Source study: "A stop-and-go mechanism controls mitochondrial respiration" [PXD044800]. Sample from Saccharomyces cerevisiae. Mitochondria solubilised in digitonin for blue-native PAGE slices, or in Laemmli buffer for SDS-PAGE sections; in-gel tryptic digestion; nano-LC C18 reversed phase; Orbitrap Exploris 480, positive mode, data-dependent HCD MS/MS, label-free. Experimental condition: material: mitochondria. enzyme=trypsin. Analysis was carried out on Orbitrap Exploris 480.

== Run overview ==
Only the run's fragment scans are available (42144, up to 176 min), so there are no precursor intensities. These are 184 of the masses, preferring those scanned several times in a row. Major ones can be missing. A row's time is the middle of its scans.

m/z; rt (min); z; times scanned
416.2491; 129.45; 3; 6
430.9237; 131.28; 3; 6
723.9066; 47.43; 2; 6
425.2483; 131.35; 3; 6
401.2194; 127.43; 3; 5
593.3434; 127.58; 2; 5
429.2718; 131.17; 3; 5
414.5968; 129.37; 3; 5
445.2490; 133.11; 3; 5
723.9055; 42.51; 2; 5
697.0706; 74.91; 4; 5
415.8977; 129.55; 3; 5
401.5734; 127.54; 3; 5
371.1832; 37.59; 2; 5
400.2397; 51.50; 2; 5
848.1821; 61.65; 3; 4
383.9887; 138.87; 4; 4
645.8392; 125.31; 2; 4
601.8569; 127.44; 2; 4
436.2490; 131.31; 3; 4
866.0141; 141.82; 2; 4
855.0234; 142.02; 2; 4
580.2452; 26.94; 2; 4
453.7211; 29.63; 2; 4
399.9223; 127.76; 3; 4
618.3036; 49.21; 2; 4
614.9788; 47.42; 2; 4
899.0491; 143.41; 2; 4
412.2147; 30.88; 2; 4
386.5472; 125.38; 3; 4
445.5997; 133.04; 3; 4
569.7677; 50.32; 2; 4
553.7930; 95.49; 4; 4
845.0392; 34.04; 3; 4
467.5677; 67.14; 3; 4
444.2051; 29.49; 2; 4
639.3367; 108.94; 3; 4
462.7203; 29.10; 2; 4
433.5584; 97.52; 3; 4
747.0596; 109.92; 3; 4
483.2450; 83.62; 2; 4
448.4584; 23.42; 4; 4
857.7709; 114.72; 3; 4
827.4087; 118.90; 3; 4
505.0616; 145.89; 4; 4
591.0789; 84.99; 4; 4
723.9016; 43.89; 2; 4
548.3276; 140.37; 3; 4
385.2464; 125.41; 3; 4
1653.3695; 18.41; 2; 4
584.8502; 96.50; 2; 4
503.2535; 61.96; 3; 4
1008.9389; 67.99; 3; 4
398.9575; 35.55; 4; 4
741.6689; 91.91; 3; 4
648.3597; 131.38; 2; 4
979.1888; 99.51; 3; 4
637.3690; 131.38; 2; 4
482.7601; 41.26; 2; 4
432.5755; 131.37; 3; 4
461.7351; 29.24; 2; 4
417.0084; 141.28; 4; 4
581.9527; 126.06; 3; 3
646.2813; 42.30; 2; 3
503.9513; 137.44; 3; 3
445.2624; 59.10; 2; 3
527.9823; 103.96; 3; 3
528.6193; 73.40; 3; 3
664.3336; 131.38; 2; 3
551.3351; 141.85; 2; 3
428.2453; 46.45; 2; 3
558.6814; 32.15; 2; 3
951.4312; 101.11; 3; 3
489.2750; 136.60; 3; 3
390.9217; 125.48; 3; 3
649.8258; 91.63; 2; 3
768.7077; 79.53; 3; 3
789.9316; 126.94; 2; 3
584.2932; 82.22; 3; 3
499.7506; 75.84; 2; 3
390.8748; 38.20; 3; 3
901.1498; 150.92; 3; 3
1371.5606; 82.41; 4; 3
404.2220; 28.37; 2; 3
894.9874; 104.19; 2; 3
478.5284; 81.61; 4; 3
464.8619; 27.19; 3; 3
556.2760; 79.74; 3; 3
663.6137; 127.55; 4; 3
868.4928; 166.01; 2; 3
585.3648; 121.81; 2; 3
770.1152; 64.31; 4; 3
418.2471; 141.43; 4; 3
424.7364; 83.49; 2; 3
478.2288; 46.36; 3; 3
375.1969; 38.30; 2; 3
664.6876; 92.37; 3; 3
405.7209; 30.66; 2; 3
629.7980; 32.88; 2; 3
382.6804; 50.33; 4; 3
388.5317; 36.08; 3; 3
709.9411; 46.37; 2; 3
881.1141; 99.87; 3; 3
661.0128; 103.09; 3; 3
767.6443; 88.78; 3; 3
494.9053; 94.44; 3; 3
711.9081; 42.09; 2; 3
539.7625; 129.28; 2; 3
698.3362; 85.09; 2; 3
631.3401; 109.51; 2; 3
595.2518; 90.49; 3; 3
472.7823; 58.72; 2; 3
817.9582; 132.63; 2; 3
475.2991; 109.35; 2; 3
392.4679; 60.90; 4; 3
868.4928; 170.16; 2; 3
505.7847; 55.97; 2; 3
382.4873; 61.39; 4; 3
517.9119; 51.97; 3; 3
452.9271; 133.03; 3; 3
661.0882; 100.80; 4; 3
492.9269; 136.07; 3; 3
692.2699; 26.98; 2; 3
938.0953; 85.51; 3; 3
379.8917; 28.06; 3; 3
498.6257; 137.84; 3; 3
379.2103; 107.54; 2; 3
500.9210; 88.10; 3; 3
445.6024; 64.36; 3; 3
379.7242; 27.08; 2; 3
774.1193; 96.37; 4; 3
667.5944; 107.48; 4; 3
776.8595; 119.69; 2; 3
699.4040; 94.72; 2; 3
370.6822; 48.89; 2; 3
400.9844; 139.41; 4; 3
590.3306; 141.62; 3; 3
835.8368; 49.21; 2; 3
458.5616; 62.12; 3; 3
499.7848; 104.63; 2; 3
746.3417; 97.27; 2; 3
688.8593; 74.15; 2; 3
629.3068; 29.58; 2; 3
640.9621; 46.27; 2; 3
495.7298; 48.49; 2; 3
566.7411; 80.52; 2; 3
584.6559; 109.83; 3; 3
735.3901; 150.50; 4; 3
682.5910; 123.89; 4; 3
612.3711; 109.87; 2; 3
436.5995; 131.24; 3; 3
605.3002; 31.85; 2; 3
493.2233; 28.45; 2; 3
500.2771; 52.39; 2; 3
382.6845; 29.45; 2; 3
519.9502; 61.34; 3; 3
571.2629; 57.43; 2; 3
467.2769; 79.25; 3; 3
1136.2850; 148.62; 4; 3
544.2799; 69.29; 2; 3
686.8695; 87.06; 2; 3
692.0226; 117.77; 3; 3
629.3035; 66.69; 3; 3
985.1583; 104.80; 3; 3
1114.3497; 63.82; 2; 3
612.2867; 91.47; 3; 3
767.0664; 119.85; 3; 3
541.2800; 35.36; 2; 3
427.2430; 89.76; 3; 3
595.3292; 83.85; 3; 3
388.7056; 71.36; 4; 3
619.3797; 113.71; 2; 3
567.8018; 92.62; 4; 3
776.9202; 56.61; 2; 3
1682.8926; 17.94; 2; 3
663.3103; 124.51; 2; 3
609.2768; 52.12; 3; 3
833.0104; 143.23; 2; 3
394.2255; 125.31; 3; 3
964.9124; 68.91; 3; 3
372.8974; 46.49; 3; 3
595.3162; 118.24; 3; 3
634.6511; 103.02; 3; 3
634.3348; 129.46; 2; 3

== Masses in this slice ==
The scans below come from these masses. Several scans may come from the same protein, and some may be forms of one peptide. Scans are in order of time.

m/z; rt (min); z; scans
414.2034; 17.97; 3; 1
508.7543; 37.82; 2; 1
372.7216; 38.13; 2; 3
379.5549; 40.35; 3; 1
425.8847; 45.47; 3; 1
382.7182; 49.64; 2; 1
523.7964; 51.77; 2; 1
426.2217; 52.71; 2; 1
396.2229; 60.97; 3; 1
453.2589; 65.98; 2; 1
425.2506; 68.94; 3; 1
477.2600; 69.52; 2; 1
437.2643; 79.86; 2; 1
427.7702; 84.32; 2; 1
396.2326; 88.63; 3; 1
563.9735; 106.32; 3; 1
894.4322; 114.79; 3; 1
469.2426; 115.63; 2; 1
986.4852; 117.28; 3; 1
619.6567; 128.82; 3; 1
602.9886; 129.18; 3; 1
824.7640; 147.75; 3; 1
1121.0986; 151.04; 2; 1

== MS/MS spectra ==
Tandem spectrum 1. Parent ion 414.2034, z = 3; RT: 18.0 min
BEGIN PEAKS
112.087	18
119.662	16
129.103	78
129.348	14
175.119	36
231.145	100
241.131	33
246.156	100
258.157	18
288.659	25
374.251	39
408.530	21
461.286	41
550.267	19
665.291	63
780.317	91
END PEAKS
What each peak is: 112.087 R-17 immonium, 175.119 y1, 231.145 y4(2+), 241.131 b2-17, 246.156 y2, 258.157 b2, 288.659 y5(2+), 374.251 y3, 408.530 precursor-17(3+), 461.286 y4, 550.267 b4, 665.291 b5, 780.317 b6
Assignment: TRYEDDSKAR
P(correct): 0.99
From: Mitochondrial inner membrane protease ATP23 (ATP23, P53722)

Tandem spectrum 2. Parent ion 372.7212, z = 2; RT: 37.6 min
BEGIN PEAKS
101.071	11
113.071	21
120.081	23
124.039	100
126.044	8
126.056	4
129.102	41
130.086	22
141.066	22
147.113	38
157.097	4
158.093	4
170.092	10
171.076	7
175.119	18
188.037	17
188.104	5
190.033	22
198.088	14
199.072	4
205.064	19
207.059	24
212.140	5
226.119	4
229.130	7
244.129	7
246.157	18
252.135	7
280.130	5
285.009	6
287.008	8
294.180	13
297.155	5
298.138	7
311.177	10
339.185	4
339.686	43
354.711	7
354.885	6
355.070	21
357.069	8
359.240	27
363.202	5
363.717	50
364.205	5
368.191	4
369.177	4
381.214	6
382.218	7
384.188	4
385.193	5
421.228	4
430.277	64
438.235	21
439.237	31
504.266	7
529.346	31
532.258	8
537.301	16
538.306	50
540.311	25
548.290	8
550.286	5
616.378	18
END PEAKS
What each peak is: 101.071 a1, 158.093 y1-17, 175.119 y1, 188.104 a2, 198.088 b2-18, 199.072 b2-17, 229.130 y2-17, 246.157 y2, 297.155 b3-18, 298.138 b3-17, 359.240 y3, 363.717 precursor-18(2+), 364.205 precursor-17(2+), 368.191 b4-18, 369.177 b4-17, 430.277 y4, 529.346 y5, 616.378 y6
Assignment: QSVALAR
P(correct): 0.99
From: Mitochondrial inner membrane i-AAA protease supercomplex subunit MGR1 (MGR1, P25573)

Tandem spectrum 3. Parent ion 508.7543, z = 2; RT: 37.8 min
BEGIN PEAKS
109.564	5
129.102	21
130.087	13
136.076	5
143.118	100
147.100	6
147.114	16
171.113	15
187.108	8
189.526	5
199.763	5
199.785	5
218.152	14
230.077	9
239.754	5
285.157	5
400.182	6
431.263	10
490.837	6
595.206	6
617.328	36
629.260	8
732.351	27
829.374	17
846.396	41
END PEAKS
What each peak is: 129.102 y1-18, 130.087 y1-17, 143.118 a2, 147.114 y1, 171.113 b2, 218.152 y2, 230.077 NN(deam) internal, 285.157 b3, 400.182 b4, 431.263 y4, 617.328 y6, 732.351 y7, 829.374 y8-17, 846.396 y8
Assignment: GLNN(deam)GENVAK
P(correct): 0.99
From: NGG1-interacting factor 3 (NIF3, P53081)

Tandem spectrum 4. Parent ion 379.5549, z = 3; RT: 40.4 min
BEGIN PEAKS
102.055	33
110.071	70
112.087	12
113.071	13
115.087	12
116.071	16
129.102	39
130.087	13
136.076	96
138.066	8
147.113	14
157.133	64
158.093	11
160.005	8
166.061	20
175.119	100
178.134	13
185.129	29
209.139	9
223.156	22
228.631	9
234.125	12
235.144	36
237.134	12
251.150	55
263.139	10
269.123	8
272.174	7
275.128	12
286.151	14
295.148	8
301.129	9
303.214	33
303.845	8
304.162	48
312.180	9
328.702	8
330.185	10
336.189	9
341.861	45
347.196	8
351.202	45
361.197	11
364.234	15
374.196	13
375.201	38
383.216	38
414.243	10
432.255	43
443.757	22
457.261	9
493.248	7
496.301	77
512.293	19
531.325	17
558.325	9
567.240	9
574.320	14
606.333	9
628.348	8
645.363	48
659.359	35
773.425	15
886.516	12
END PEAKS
What each peak is: 102.055 E immonium, 110.071 H immonium, 112.087 R-17 immonium, 158.093 y1-17, 175.119 y1, 223.156 a2, 251.150 b2, 303.214 y2, 341.861 y8(3+), 364.234 b3, 414.243 y3-18, 432.255 y3, 443.757 y7(2+), 493.248 HLQN internal, 512.293 y8(2+), 531.325 y4, 606.333 b5, 628.348 y5-17, 645.363 y5, 773.425 y6, 886.516 y7
Assignment: LHLQNVEKR
P(correct): 0.99
From: Mitochondrial inner membrane i-AAA protease supercomplex subunit MGR1 (MGR1, P25573)

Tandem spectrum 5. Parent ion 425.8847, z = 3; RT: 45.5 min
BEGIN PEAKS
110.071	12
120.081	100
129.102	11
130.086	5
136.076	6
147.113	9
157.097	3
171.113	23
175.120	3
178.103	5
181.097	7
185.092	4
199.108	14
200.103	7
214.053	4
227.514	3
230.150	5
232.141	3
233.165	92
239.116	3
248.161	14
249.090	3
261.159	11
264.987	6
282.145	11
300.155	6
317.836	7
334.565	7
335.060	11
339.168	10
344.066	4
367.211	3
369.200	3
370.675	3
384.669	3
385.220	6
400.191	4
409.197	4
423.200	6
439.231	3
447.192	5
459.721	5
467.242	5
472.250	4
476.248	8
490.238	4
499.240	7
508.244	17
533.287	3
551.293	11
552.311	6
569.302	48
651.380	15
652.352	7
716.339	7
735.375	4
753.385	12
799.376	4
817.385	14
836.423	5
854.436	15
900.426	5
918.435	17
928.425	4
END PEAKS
What each peak is: 110.071 H immonium, 120.081 F immonium, 129.102 y1-18, 130.086 y1-17, 147.113 y1, 157.097 PS-28 internal, 171.113 PT-28 internal, 181.097 PT-18 internal, 185.092 PS internal, 199.108 PT internal, 230.150 y2-18, 233.165 a2, 239.116 HT internal, 248.161 y2, 249.090 TM(ox) internal, 261.159 b2, 282.145 PTT-18 internal, 300.155 PTT internal, 339.168 y9(3+), 367.211 y3-18, 385.220 y3, 400.191 y7-18(2+), 409.197 y7(2+), 423.200 PSHT internal, 447.192 PTTM(ox) internal, 459.721 y8(2+), 472.250 y4, 476.248 y9-64(2+), 499.240 y9-18(2+), 508.244 y9(2+), 551.293 y5-18, 569.302 y5, 716.339 y6, 753.385 y7-64, 799.376 y7-18, 817.385 y7, 854.436 y8-64, 900.426 y8-18, 918.435 y8
Assignment: FIPTTM(ox)PSHTK
P(correct): 0.99
From: Mitochondrial inner membrane i-AAA protease supercomplex subunit MGR1 (MGR1, P25573)

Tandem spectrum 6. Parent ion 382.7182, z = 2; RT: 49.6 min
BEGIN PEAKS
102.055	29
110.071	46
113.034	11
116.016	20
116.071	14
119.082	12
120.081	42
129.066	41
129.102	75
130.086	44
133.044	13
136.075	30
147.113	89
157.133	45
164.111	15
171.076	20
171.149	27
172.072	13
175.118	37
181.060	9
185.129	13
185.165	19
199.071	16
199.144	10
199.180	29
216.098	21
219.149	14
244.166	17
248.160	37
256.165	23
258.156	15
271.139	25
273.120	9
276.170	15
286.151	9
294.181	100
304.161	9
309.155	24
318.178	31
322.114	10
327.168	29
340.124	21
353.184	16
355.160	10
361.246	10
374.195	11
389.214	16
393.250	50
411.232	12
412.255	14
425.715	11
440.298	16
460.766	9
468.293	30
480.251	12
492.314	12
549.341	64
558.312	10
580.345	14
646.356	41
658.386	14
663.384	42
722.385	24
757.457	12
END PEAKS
What each peak is: 120.081 F immonium, 129.102 y1-18, 130.086 y1-17, 147.113 y1, 199.071 b2-17, 216.098 b2, 256.165 GVV internal, 271.139 NGV internal, 273.120 b3, 276.170 y2-18, 294.181 y2, 355.160 b4-17, 393.250 y3, 492.314 y4, 549.341 y5, 646.356 y6-17, 663.384 y6
Assignment: TNGVVFK
P(correct): 0.99
From: Uncharacterized mitochondrial membrane protein FMP10 (FMP10, P40098)

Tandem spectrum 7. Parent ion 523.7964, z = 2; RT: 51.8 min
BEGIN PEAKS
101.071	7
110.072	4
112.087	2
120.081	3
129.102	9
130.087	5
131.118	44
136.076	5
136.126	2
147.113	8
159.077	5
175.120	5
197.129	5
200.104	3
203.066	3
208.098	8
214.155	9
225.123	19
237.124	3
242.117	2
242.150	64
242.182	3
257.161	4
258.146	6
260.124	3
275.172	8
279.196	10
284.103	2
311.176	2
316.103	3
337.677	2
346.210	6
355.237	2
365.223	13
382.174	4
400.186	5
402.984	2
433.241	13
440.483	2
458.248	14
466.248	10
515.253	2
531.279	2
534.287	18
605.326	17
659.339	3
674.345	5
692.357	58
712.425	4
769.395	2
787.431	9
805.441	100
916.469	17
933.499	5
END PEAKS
What each peak is: 101.071 Q immonium, 129.102 y1-18, 130.087 y1-17, 147.113 y1, 159.077 SA internal, 200.104 AQ internal, 214.155 a2, 225.123 b2-17, 242.150 b2, 257.161 y2-18, 258.146 y2-17, 260.124 SAT internal, 275.172 y2, 337.677 y7-18(2+), 346.210 y3, 355.237 b3, 433.241 y4, 458.248 y9-18(2+), 534.287 y5, 605.326 y6, 674.345 y7-18, 692.357 y7, 787.431 y8-18, 805.441 y8, 916.469 y9-17, 933.499 y9
Assignment: LQLSATSAQK
P(correct): 0.99
From: Mitochondrial FAD carrier protein FLX1 (FLX1, P40464)

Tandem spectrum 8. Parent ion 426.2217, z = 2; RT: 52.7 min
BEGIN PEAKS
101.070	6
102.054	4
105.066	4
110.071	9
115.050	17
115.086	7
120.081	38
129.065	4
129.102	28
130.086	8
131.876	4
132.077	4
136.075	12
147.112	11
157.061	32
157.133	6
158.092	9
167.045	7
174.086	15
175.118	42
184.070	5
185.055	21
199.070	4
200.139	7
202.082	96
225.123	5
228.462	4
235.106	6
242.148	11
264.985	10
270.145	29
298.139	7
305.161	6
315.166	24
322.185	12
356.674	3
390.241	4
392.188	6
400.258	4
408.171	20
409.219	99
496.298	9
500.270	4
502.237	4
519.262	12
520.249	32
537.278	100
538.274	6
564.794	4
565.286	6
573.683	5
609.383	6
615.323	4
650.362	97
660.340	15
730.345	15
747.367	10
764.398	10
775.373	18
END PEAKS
What each peak is: 101.070 Q immonium, 120.081 F immonium, 158.092 y1-17, 174.086 a2, 175.118 y1, 184.070 b2-18, 185.055 b2-17, 202.082 b2, 235.106 SF internal, 242.148 LQ internal, 298.139 b3-17, 305.161 y2-17, 315.166 b3, 322.185 y2, 392.188 y3-17, 409.219 y3, 519.262 y4-18, 520.249 y4-17, 537.278 y4, 650.362 y5, 764.398 y6
Assignment: SNLQSFR
P(correct): 0.99
From: Mitochondrial FAD carrier protein FLX1 (FLX1, P40464)

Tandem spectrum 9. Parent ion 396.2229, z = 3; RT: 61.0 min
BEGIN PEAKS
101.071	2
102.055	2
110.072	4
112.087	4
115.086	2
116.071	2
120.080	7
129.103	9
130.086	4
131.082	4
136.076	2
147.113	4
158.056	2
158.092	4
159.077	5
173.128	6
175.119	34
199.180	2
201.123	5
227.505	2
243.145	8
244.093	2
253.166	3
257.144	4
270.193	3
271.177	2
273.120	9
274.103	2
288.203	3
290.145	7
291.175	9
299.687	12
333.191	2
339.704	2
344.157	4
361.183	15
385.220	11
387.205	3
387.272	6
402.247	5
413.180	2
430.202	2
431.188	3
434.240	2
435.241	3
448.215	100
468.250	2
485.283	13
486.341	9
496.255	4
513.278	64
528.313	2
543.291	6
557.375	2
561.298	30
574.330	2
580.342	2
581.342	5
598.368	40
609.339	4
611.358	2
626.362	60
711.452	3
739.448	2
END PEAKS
What each peak is: 101.071 Q immonium, 112.087 R-17 immonium, 131.082 SA-28 internal, 158.092 y1-17, 159.077 SA internal, 173.128 LS-28 internal, 175.119 y1, 201.123 LS internal, 244.093 DQ internal, 253.166 b2-17, 257.144 b4(2+), 270.193 b2, 273.120 y2-17, 274.103 SAD internal, 290.145 y2, 344.157 y3-17, 361.183 y3, 385.220 b3, 430.202 y4-18, 431.188 y4-17, 448.215 y4, 485.283 a4, 496.255 b4-17, 513.278 b4, 543.291 y5-18, 561.298 y5, 598.368 a5, 609.339 b5-17, 626.362 b5, 711.452 a6, 739.448 b6
Assignment: LRDQLLSADR
P(correct): 0.99
From: Protein FMP32, mitochondrial (FMP32, P43557)

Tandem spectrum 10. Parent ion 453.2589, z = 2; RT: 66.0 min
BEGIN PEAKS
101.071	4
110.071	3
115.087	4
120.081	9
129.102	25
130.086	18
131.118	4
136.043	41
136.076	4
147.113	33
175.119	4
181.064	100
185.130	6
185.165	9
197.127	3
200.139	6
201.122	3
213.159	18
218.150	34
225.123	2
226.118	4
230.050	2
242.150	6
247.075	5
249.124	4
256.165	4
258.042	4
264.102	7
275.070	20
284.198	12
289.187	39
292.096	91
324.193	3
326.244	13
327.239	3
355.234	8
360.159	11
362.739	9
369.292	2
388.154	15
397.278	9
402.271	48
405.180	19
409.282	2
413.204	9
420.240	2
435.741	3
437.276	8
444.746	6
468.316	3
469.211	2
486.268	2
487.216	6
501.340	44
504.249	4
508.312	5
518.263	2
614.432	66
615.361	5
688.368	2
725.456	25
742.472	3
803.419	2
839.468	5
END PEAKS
What each peak is: 101.071 Q immonium, 129.102 y1-18, 130.086 y1-17, 136.043 a1, 147.113 y1, 185.130 LA internal, 185.165 LV-28 internal, 200.139 y2-18, 201.122 y2-17, 213.159 LV internal, 218.150 y2, 242.150 QL internal, 256.165 LAA internal, 264.102 a2, 275.070 b2-17, 284.198 VLA internal, 289.187 y3, 292.096 b2, 326.244 LVL internal, 355.234 VLAA internal, 388.154 b3-17, 397.278 LVLA internal, 402.271 y4, 405.180 b3, 444.746 precursor-17(2+), 501.340 y5, 504.249 b4, 688.368 b6, 725.456 y7-17
Assignment: M(diox)QLVLAAK
P(correct): 0.90
From: ATP synthase subunit 9, mitochondrial (OLI1, P61829)

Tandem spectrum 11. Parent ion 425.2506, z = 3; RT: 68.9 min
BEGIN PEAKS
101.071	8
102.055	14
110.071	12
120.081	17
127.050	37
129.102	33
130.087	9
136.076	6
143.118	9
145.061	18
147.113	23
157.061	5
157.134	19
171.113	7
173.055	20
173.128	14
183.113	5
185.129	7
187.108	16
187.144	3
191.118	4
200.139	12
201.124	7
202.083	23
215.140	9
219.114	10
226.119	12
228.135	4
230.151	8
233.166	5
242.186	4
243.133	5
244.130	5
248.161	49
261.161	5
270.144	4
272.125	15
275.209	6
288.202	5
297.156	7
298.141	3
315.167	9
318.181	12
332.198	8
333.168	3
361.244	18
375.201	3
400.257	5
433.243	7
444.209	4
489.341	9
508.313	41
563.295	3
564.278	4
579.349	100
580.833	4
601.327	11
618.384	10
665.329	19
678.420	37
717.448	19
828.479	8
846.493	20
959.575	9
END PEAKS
What each peak is: 102.055 E immonium, 129.102 y1-18, 130.087 y1-17, 147.113 y1, 173.128 a2, 183.113 b2-18, 201.124 b2, 275.209 y2, 297.156 b3-18, 298.141 b3-17, 315.167 b3, 489.341 y4, 580.833 y10(2+), 618.384 y5, 717.448 y6, 828.479 y7-18, 846.493 y7, 959.575 y8
Assignment: LSNLEVETLKK
P(correct): 0.99
From: MICOS complex subunit MIC19 (MIC19, P43594)
Apparently also in the isolation window: GDVAFITK, charge 2, m/z 425.74; its peaks: 173.055 b2, 248.161 y2, 272.125 b3, 361.244 y3, 508.313 y4, 579.349 y5, 678.420 y6

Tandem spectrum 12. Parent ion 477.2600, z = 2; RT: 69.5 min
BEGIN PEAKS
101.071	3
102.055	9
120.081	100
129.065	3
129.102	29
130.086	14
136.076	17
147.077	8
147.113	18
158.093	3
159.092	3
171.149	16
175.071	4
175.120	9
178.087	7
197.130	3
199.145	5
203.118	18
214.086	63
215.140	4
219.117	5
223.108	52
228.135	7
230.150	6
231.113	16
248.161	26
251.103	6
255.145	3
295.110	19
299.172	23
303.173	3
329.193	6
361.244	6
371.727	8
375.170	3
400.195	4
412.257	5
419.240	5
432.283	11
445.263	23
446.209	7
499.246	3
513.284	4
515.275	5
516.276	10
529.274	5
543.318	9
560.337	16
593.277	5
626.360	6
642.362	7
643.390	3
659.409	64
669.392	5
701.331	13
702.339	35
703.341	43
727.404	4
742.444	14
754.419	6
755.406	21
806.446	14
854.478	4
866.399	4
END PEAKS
What each peak is: 101.071 Q immonium, 120.081 F immonium, 129.102 y1-18, 130.086 y1-17, 147.113 y1, 230.150 y2-18, 231.113 b2-64, 248.161 y2, 295.110 b2, 299.172 VQA internal, 361.244 y3, 375.170 M(ox)VQ internal, 412.257 VQAI internal, 432.283 y4, 445.263 precursor-64(2+), 446.209 M(ox)VQA internal, 543.318 y5-17, 560.337 y5, 593.277 b5, 642.362 b6-64, 659.409 y6, 742.444 y7-64, 806.446 y7
Assignment: FM(ox)VQAITK
P(correct): 0.99
From: Mitochondrial inner membrane protease ATP23 (ATP23, P53722)

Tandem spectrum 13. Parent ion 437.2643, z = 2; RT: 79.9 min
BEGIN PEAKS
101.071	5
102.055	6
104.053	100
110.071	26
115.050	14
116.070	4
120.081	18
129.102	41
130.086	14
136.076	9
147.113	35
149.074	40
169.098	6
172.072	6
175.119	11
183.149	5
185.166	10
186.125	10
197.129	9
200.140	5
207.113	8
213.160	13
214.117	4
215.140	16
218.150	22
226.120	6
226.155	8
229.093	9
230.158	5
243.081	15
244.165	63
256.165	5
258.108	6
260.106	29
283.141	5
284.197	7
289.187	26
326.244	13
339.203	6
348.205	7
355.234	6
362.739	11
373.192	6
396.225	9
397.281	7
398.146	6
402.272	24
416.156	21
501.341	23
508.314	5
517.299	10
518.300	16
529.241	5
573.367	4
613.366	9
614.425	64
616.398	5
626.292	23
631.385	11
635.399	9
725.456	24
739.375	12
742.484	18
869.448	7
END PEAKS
Against scan 10, this peptide measures about 31.99 Da lighter. Recurring here: scan 10's y1, y2, y3, y4 and y5. Shifted by that mass: that scan's b2 to 260.106, b3 to 373.192.
What each peak is: 101.071 Q immonium, 104.053 M immonium, 129.102 y1-18, 130.086 y1-17, 147.113 y1, 185.166 LV-28 internal, 200.140 y2-18, 213.160 LV internal, 218.150 y2, 243.081 b2-17, 256.165 LAA internal, 260.106 b2, 284.197 VLA internal, 289.187 y3, 326.244 LVL internal, 355.234 VLAA internal, 373.192 b3, 397.281 LVLA internal, 402.272 y4, 501.341 y5, 614.425 y6, 725.456 y7-17, 742.484 y7
Assignment: MQLVLAAK
P(correct): 0.99
From: ATP synthase subunit 9, mitochondrial (OLI1, P61829)

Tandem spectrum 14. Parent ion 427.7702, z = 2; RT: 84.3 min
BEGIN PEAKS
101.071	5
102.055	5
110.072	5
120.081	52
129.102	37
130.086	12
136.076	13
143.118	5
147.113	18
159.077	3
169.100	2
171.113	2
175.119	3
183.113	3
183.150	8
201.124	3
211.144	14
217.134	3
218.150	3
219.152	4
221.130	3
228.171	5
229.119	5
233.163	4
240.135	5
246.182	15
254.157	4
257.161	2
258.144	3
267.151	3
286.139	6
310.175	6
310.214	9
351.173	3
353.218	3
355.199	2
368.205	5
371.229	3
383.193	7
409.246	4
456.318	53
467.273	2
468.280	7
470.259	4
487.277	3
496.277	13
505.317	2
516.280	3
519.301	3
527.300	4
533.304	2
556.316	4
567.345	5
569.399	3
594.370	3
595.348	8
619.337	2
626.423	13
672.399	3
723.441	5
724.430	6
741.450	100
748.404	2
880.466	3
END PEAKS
What each peak is: 129.102 y1-18, 130.086 y1-17, 143.118 GL-28 internal, 147.113 y1, 171.113 GL internal, 183.150 LP-28 internal, 201.124 a2, 211.144 LP internal, 228.171 y2-18, 229.119 b2, 246.182 y2, 258.144 a3, 286.139 b3, 310.214 PIV internal, 371.229 y7(2+), 383.193 N(deam)GLP internal, 456.318 y4, 468.280 a5, 496.277 b5, 569.399 y5, 626.423 y6, 724.430 y7-17, 741.450 y7
Assignment: LN(deam)GLPIVK
P(correct): 0.99
From: Uncharacterized mitochondrial membrane protein FMP10 (FMP10, P40098)

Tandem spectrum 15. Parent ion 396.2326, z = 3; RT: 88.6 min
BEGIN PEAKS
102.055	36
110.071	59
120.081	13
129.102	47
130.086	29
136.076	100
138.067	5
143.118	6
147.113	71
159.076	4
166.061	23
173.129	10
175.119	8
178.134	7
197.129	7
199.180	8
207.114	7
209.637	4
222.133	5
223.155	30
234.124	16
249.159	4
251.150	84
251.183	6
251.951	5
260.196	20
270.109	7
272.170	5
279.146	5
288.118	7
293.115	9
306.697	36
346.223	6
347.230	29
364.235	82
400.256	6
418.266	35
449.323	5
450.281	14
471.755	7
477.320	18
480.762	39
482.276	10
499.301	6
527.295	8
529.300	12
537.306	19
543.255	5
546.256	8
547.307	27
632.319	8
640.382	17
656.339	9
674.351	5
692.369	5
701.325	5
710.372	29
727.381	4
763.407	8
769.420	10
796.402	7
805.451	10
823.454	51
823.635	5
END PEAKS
What each peak is: 102.055 E immonium, 110.071 H immonium, 129.102 y1-18, 130.086 y1-17, 136.076 Y immonium, 147.113 y1, 159.076 AS internal, 199.180 a2, 209.637 y4(2+), 223.155 LH-28 internal, 251.150 LH internal, 260.196 y2, 270.109 EAS-18 internal, 288.118 EAS internal, 293.115 YE internal, 346.223 b3-18, 347.230 y3, 364.235 b3, 400.256 y4-18, 418.266 y4, 449.323 a4, 471.755 y8-18(2+), 477.320 b4, 480.762 y8(2+), 527.295 LHLY internal, 529.300 y5-18, 537.306 y9(2+), 543.255 HLYE internal, 547.307 y5, 640.382 b5, 692.369 y6-18, 710.372 y6, 769.420 b6, 805.451 y7-18, 823.454 y7
Assignment: LLHLYEASLK
P(correct): 0.99
From: Protein SYM1 (SYM1, Q06563)

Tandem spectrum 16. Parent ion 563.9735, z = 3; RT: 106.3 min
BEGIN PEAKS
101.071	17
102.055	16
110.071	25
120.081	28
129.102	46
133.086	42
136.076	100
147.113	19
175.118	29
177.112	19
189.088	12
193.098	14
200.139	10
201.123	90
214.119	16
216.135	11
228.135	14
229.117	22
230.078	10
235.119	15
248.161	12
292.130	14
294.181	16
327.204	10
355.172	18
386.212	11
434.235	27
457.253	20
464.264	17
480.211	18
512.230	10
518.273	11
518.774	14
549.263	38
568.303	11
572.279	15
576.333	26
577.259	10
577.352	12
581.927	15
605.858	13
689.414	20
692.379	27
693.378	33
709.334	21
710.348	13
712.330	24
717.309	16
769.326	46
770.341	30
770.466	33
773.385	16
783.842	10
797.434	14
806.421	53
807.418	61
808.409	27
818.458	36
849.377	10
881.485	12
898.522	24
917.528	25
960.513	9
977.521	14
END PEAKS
What each peak is: 101.071 Q immonium, 102.055 E immonium, 129.102 y1-18, 136.076 Y immonium, 147.113 y1, 189.088 b2, 248.161 y2, 294.181 PPV internal, 480.211 b4, 576.333 y5, 577.259 b5, 605.858 y11(2+), 689.414 y6, 773.385 b7, 818.458 y7, 917.528 y8
Assignment: STYQPPVVEITNITK
P(correct): 0.99
From: Maintenance of telomere capping protein 3, mitochondrial (MTC3, P53077)

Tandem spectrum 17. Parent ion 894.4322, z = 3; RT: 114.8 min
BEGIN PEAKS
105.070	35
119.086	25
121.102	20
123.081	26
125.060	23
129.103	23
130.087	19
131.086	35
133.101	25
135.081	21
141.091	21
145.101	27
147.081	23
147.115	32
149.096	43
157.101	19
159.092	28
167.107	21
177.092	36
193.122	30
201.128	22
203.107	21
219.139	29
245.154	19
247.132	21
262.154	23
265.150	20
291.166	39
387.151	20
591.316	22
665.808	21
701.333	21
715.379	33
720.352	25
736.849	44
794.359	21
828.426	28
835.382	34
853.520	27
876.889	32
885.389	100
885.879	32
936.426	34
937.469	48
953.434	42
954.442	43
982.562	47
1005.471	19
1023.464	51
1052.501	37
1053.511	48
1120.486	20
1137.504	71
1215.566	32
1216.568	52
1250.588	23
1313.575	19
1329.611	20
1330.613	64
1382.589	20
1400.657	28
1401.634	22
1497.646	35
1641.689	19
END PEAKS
What each peak is: 159.092 W immonium, 262.154 y2, 591.316 y5, 720.352 y6, 835.382 y7, 853.520 b7, 936.426 y8, 982.562 b8, 1023.464 y9, 1120.486 y10-17, 1137.504 y10, 1250.588 y11
Assignment: KLQIEQLEWDM(ox)LNSTDETEVSR at M+1
P(correct): 0.65
Other possibilities: KLQIEQLEW(ox)DMLNSTDETEVSR at M+1 (prob. 0.25)
From: External NADH-ubiquinone oxidoreductase 2, mitochondrial (NDE2, Q07500)

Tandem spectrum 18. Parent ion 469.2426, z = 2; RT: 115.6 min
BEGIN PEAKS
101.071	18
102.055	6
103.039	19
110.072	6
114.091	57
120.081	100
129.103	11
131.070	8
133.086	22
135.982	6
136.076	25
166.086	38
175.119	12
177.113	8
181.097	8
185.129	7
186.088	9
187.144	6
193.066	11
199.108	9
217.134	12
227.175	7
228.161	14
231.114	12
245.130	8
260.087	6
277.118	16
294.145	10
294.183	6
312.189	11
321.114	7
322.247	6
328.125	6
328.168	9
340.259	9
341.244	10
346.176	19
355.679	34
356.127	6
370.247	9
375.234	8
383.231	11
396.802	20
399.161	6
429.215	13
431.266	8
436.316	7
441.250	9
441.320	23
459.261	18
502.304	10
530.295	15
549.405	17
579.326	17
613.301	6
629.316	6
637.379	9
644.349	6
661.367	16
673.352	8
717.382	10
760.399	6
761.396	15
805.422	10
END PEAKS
What each peak is: 101.071 Q immonium, 120.081 F immonium, 166.086 y1, 217.134 a2, 245.130 b2, 277.118 y2-17, 294.145 y2, 294.183 PTL-18 internal, 312.189 PTL internal, 328.168 b3-18, 346.176 b3, 383.231 PTLA internal, 431.266 a4, 441.250 b4-18, 459.261 b4, 502.304 a5, 530.295 b5
Assignment: FPTLANQF
P(correct): 0.99
From: Uncharacterized mitochondrial membrane protein FMP10 (FMP10, P40098)

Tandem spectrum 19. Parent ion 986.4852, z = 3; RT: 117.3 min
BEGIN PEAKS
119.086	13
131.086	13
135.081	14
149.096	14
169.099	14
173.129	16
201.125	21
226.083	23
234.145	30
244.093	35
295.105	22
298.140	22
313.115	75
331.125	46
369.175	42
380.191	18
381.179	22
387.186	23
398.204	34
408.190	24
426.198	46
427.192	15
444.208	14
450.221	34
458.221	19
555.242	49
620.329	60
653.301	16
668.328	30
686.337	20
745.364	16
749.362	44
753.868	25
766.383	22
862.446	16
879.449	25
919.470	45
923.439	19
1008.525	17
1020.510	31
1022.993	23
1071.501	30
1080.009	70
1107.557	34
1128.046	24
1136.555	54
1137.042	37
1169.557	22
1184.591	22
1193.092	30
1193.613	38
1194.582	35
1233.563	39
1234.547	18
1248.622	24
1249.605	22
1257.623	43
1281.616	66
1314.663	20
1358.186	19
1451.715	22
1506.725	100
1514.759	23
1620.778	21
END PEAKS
What each peak is: 173.129 SI-28 internal, 201.125 SI internal, 226.083 b2-18, 234.145 y2, 244.093 b2, 313.115 b3-18, 331.125 b3, 387.186 EGLS internal, 426.198 b4-18, 427.192 NPQS internal, 444.208 b4, 450.221 y4, 555.242 b5-18, 620.329 y6, 668.328 b6-18, 686.337 b6, 745.364 y15-17(2+), 749.362 y7, 753.868 y15(2+), 766.383 b14-17(2+), 862.446 y8, 919.470 y9, 1020.510 y10, 1022.993 y20(2+), 1071.501 y21-17(2+), 1080.009 y21(2+), 1107.557 y11, 1128.046 y22-17(2+), 1136.555 y22(2+), 1169.557 b22(2+), 1184.591 y23-17(2+), 1193.092 y23(2+), 1194.582 y12, 1248.622 y24-18(2+), 1257.623 y24(2+), 1281.616 y13, 1451.715 b13, 1506.725 y15, 1620.778 y16
Assignment: ENSIELINSISHNPQSSSTGLEGLSESK
P(correct): 0.99
From: Mitochondrial inner membrane i-AAA protease supercomplex subunit MGR1 (MGR1, P25573)

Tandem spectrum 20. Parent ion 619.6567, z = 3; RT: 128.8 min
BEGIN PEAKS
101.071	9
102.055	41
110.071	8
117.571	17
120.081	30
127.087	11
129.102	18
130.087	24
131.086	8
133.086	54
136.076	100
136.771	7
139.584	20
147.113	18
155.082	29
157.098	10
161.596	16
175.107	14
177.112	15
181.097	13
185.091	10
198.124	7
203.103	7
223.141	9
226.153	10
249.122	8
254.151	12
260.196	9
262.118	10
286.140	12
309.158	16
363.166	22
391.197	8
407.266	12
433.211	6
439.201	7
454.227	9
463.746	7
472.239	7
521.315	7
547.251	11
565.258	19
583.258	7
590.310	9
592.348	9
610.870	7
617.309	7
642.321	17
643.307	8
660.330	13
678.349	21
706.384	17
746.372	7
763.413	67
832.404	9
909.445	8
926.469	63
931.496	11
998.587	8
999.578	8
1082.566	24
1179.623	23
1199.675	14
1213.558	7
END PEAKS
What each peak is: 120.081 F immonium, 127.087 PG-28 internal, 129.102 y1-18, 130.087 y1-17, 136.076 Y immonium, 147.113 y1, 155.082 PG internal, 157.098 GV internal, 175.107 a2, 185.091 b2-18, 203.103 b2, 249.122 TF internal, 254.151 PGV internal, 260.196 y2, 262.118 FN internal, 286.140 b3-18, 363.166 TFN internal, 407.266 y3, 433.211 b4-18, 463.746 y8(2+), 521.315 y4, 547.251 b5-18, 565.258 b5, 590.310 y11(2+), 592.348 y5, 660.330 b6-18, 678.349 b6, 706.384 y6, 746.372 y7-17, 763.413 y7, 832.404 b8, 909.445 y8-17, 926.469 y8, 931.496 b9, 1082.566 y10, 1179.623 y11
Assignment: TTTFNIPGVYGNANFLK
P(correct): 0.99
From: External NADH-ubiquinone oxidoreductase 2, mitochondrial (NDE2, Q07500)

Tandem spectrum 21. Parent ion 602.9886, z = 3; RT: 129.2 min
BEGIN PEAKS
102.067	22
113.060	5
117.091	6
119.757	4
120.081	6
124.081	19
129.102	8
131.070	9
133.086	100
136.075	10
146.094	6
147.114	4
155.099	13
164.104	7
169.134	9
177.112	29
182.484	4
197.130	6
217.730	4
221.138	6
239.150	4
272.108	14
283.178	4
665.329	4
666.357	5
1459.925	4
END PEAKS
What each peak is: nothing assigned
Assignment: no reliable match

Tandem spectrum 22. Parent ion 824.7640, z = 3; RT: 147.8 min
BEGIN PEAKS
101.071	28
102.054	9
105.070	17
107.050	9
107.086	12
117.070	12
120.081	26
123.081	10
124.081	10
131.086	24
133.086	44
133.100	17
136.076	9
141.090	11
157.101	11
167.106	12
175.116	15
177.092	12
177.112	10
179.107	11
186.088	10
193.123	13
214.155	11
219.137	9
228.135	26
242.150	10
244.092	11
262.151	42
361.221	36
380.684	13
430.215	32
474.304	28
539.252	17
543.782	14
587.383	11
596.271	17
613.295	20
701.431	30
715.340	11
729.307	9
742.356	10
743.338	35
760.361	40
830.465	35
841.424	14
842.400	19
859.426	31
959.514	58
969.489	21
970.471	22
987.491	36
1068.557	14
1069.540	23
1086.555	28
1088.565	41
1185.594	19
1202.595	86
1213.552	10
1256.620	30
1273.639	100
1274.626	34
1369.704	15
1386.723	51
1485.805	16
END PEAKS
What each peak is: 101.071 a1, 102.054 E immonium, 120.081 F immonium, 175.116 y1, 186.088 NA internal, 214.155 a2, 228.135 VQ internal, 242.150 b2, 244.092 EN internal, 262.151 y2, 361.221 y3, 474.304 y4, 539.252 b5-17, 587.383 y5, 596.271 b6-17, 613.295 b6, 701.431 y6, 742.356 b7-18, 743.338 b7-17, 760.361 b7, 830.465 y7, 841.424 b8-18, 842.400 b8-17, 859.426 b8, 959.514 y8, 969.489 b9-18, 970.471 b9-17, 987.491 b9, 1068.557 b10-18, 1069.540 b10-17, 1086.555 b10, 1088.565 y9, 1202.595 y10, 1256.620 y11-17, 1273.639 y11, 1369.704 y12-17, 1386.723 y12, 1485.805 y13
Assignment: QLENAGFVQVIANEEENLLVSR
P(correct): 0.99
From: Uncharacterized mitochondrial membrane protein FMP10 (FMP10, P40098)

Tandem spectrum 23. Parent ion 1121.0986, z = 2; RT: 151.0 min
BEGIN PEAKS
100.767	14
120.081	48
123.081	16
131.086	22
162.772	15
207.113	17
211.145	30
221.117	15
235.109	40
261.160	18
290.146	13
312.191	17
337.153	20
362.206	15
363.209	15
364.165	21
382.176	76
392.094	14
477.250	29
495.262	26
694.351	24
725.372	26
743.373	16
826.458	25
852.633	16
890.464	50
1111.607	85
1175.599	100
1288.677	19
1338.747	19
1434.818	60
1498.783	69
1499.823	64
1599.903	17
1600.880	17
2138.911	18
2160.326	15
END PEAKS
What each peak is: 120.081 F immonium, 207.113 a2, 211.145 PL internal, 235.109 b2, 261.160 FL internal, 312.191 TPL internal, 362.206 LFT internal, 364.165 b3-18, 382.176 b3, 477.250 b4-18, 495.262 b4, 694.351 y6, 725.372 b6-18, 743.373 b6, 890.464 y8, 1111.607 y11-64, 1175.599 y11, 1288.677 y12, 1434.818 y14-64
Assignment: SFFLFTPLLPSTPVGTIEM(ox)K
P(correct): 0.90
From: External NADH-ubiquinone oxidoreductase 2, mitochondrial (NDE2, Q07500)

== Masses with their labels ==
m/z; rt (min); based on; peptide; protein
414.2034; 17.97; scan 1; TRYEDDSKAR; ATP23
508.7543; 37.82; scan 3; GLNN(deam)GENVAK; NIF3
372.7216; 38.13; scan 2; QSVALAR; MGR1
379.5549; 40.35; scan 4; LHLQNVEKR; MGR1
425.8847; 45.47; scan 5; FIPTTM(ox)PSHTK; MGR1
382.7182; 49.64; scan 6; TNGVVFK; FMP10
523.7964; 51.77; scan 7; LQLSATSAQK; FLX1
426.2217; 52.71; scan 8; SNLQSFR; FLX1
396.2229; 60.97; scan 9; LRDQLLSADR; FMP32
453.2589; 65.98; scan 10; M(diox)QLVLAAK; OLI1
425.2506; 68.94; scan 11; LSNLEVETLKK; MIC19
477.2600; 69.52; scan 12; FM(ox)VQAITK; ATP23
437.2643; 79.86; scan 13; MQLVLAAK; OLI1
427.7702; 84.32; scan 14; LN(deam)GLPIVK; FMP10
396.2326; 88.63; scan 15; LLHLYEASLK; SYM1
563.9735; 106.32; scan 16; STYQPPVVEITNITK; MTC3
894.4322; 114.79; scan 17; KLQIEQLEWDM(ox)LNSTDETEVSR at M+1 (site uncertain); NDE2
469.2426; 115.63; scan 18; FPTLANQF; FMP10
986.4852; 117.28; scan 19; ENSIELINSISHNPQSSSTGLEGLSESK; MGR1
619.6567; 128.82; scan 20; TTTFNIPGVYGNANFLK; NDE2
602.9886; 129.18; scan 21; no label; -
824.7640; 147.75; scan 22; QLENAGFVQVIANEEENLLVSR; FMP10
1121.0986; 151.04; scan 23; SFFLFTPLLPSTPVGTIEM(ox)K; NDE2

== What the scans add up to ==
- Scans 1 and 12: 2 peptides of Mitochondrial inner membrane protease ATP23 (ATP23, P53722). These scans cover residues 31-40 and 65-72 of its 227 residues.
- Scans 2, 4, 5 and 19: 4 peptides of Mitochondrial inner membrane i-AAA protease supercomplex subunit MGR1 (MGR1, P25573). These scans cover residues 229-235, 283-310, 312-320 and 384-394 of its 417 residues.
- Scans 6, 14, 18 and 22: 4 peptides of Uncharacterized mitochondrial membrane protein FMP10 (FMP10, P40098). These scans cover residues 14-20, 81-110 and 189-196 of its 244 residues.
- Scans 7 and 8: 2 peptides of Mitochondrial FAD carrier protein FLX1 (FLX1, P40464). These scans cover residues 37-46 and 252-258 of its 311 residues.
- Scans 17, 20 and 23: 3 peptides of External NADH-ubiquinone oxidoreductase 2, mitochondrial (NDE2, Q07500). These scans cover residues 130-149, 211-227 and 438-459 of its 545 residues.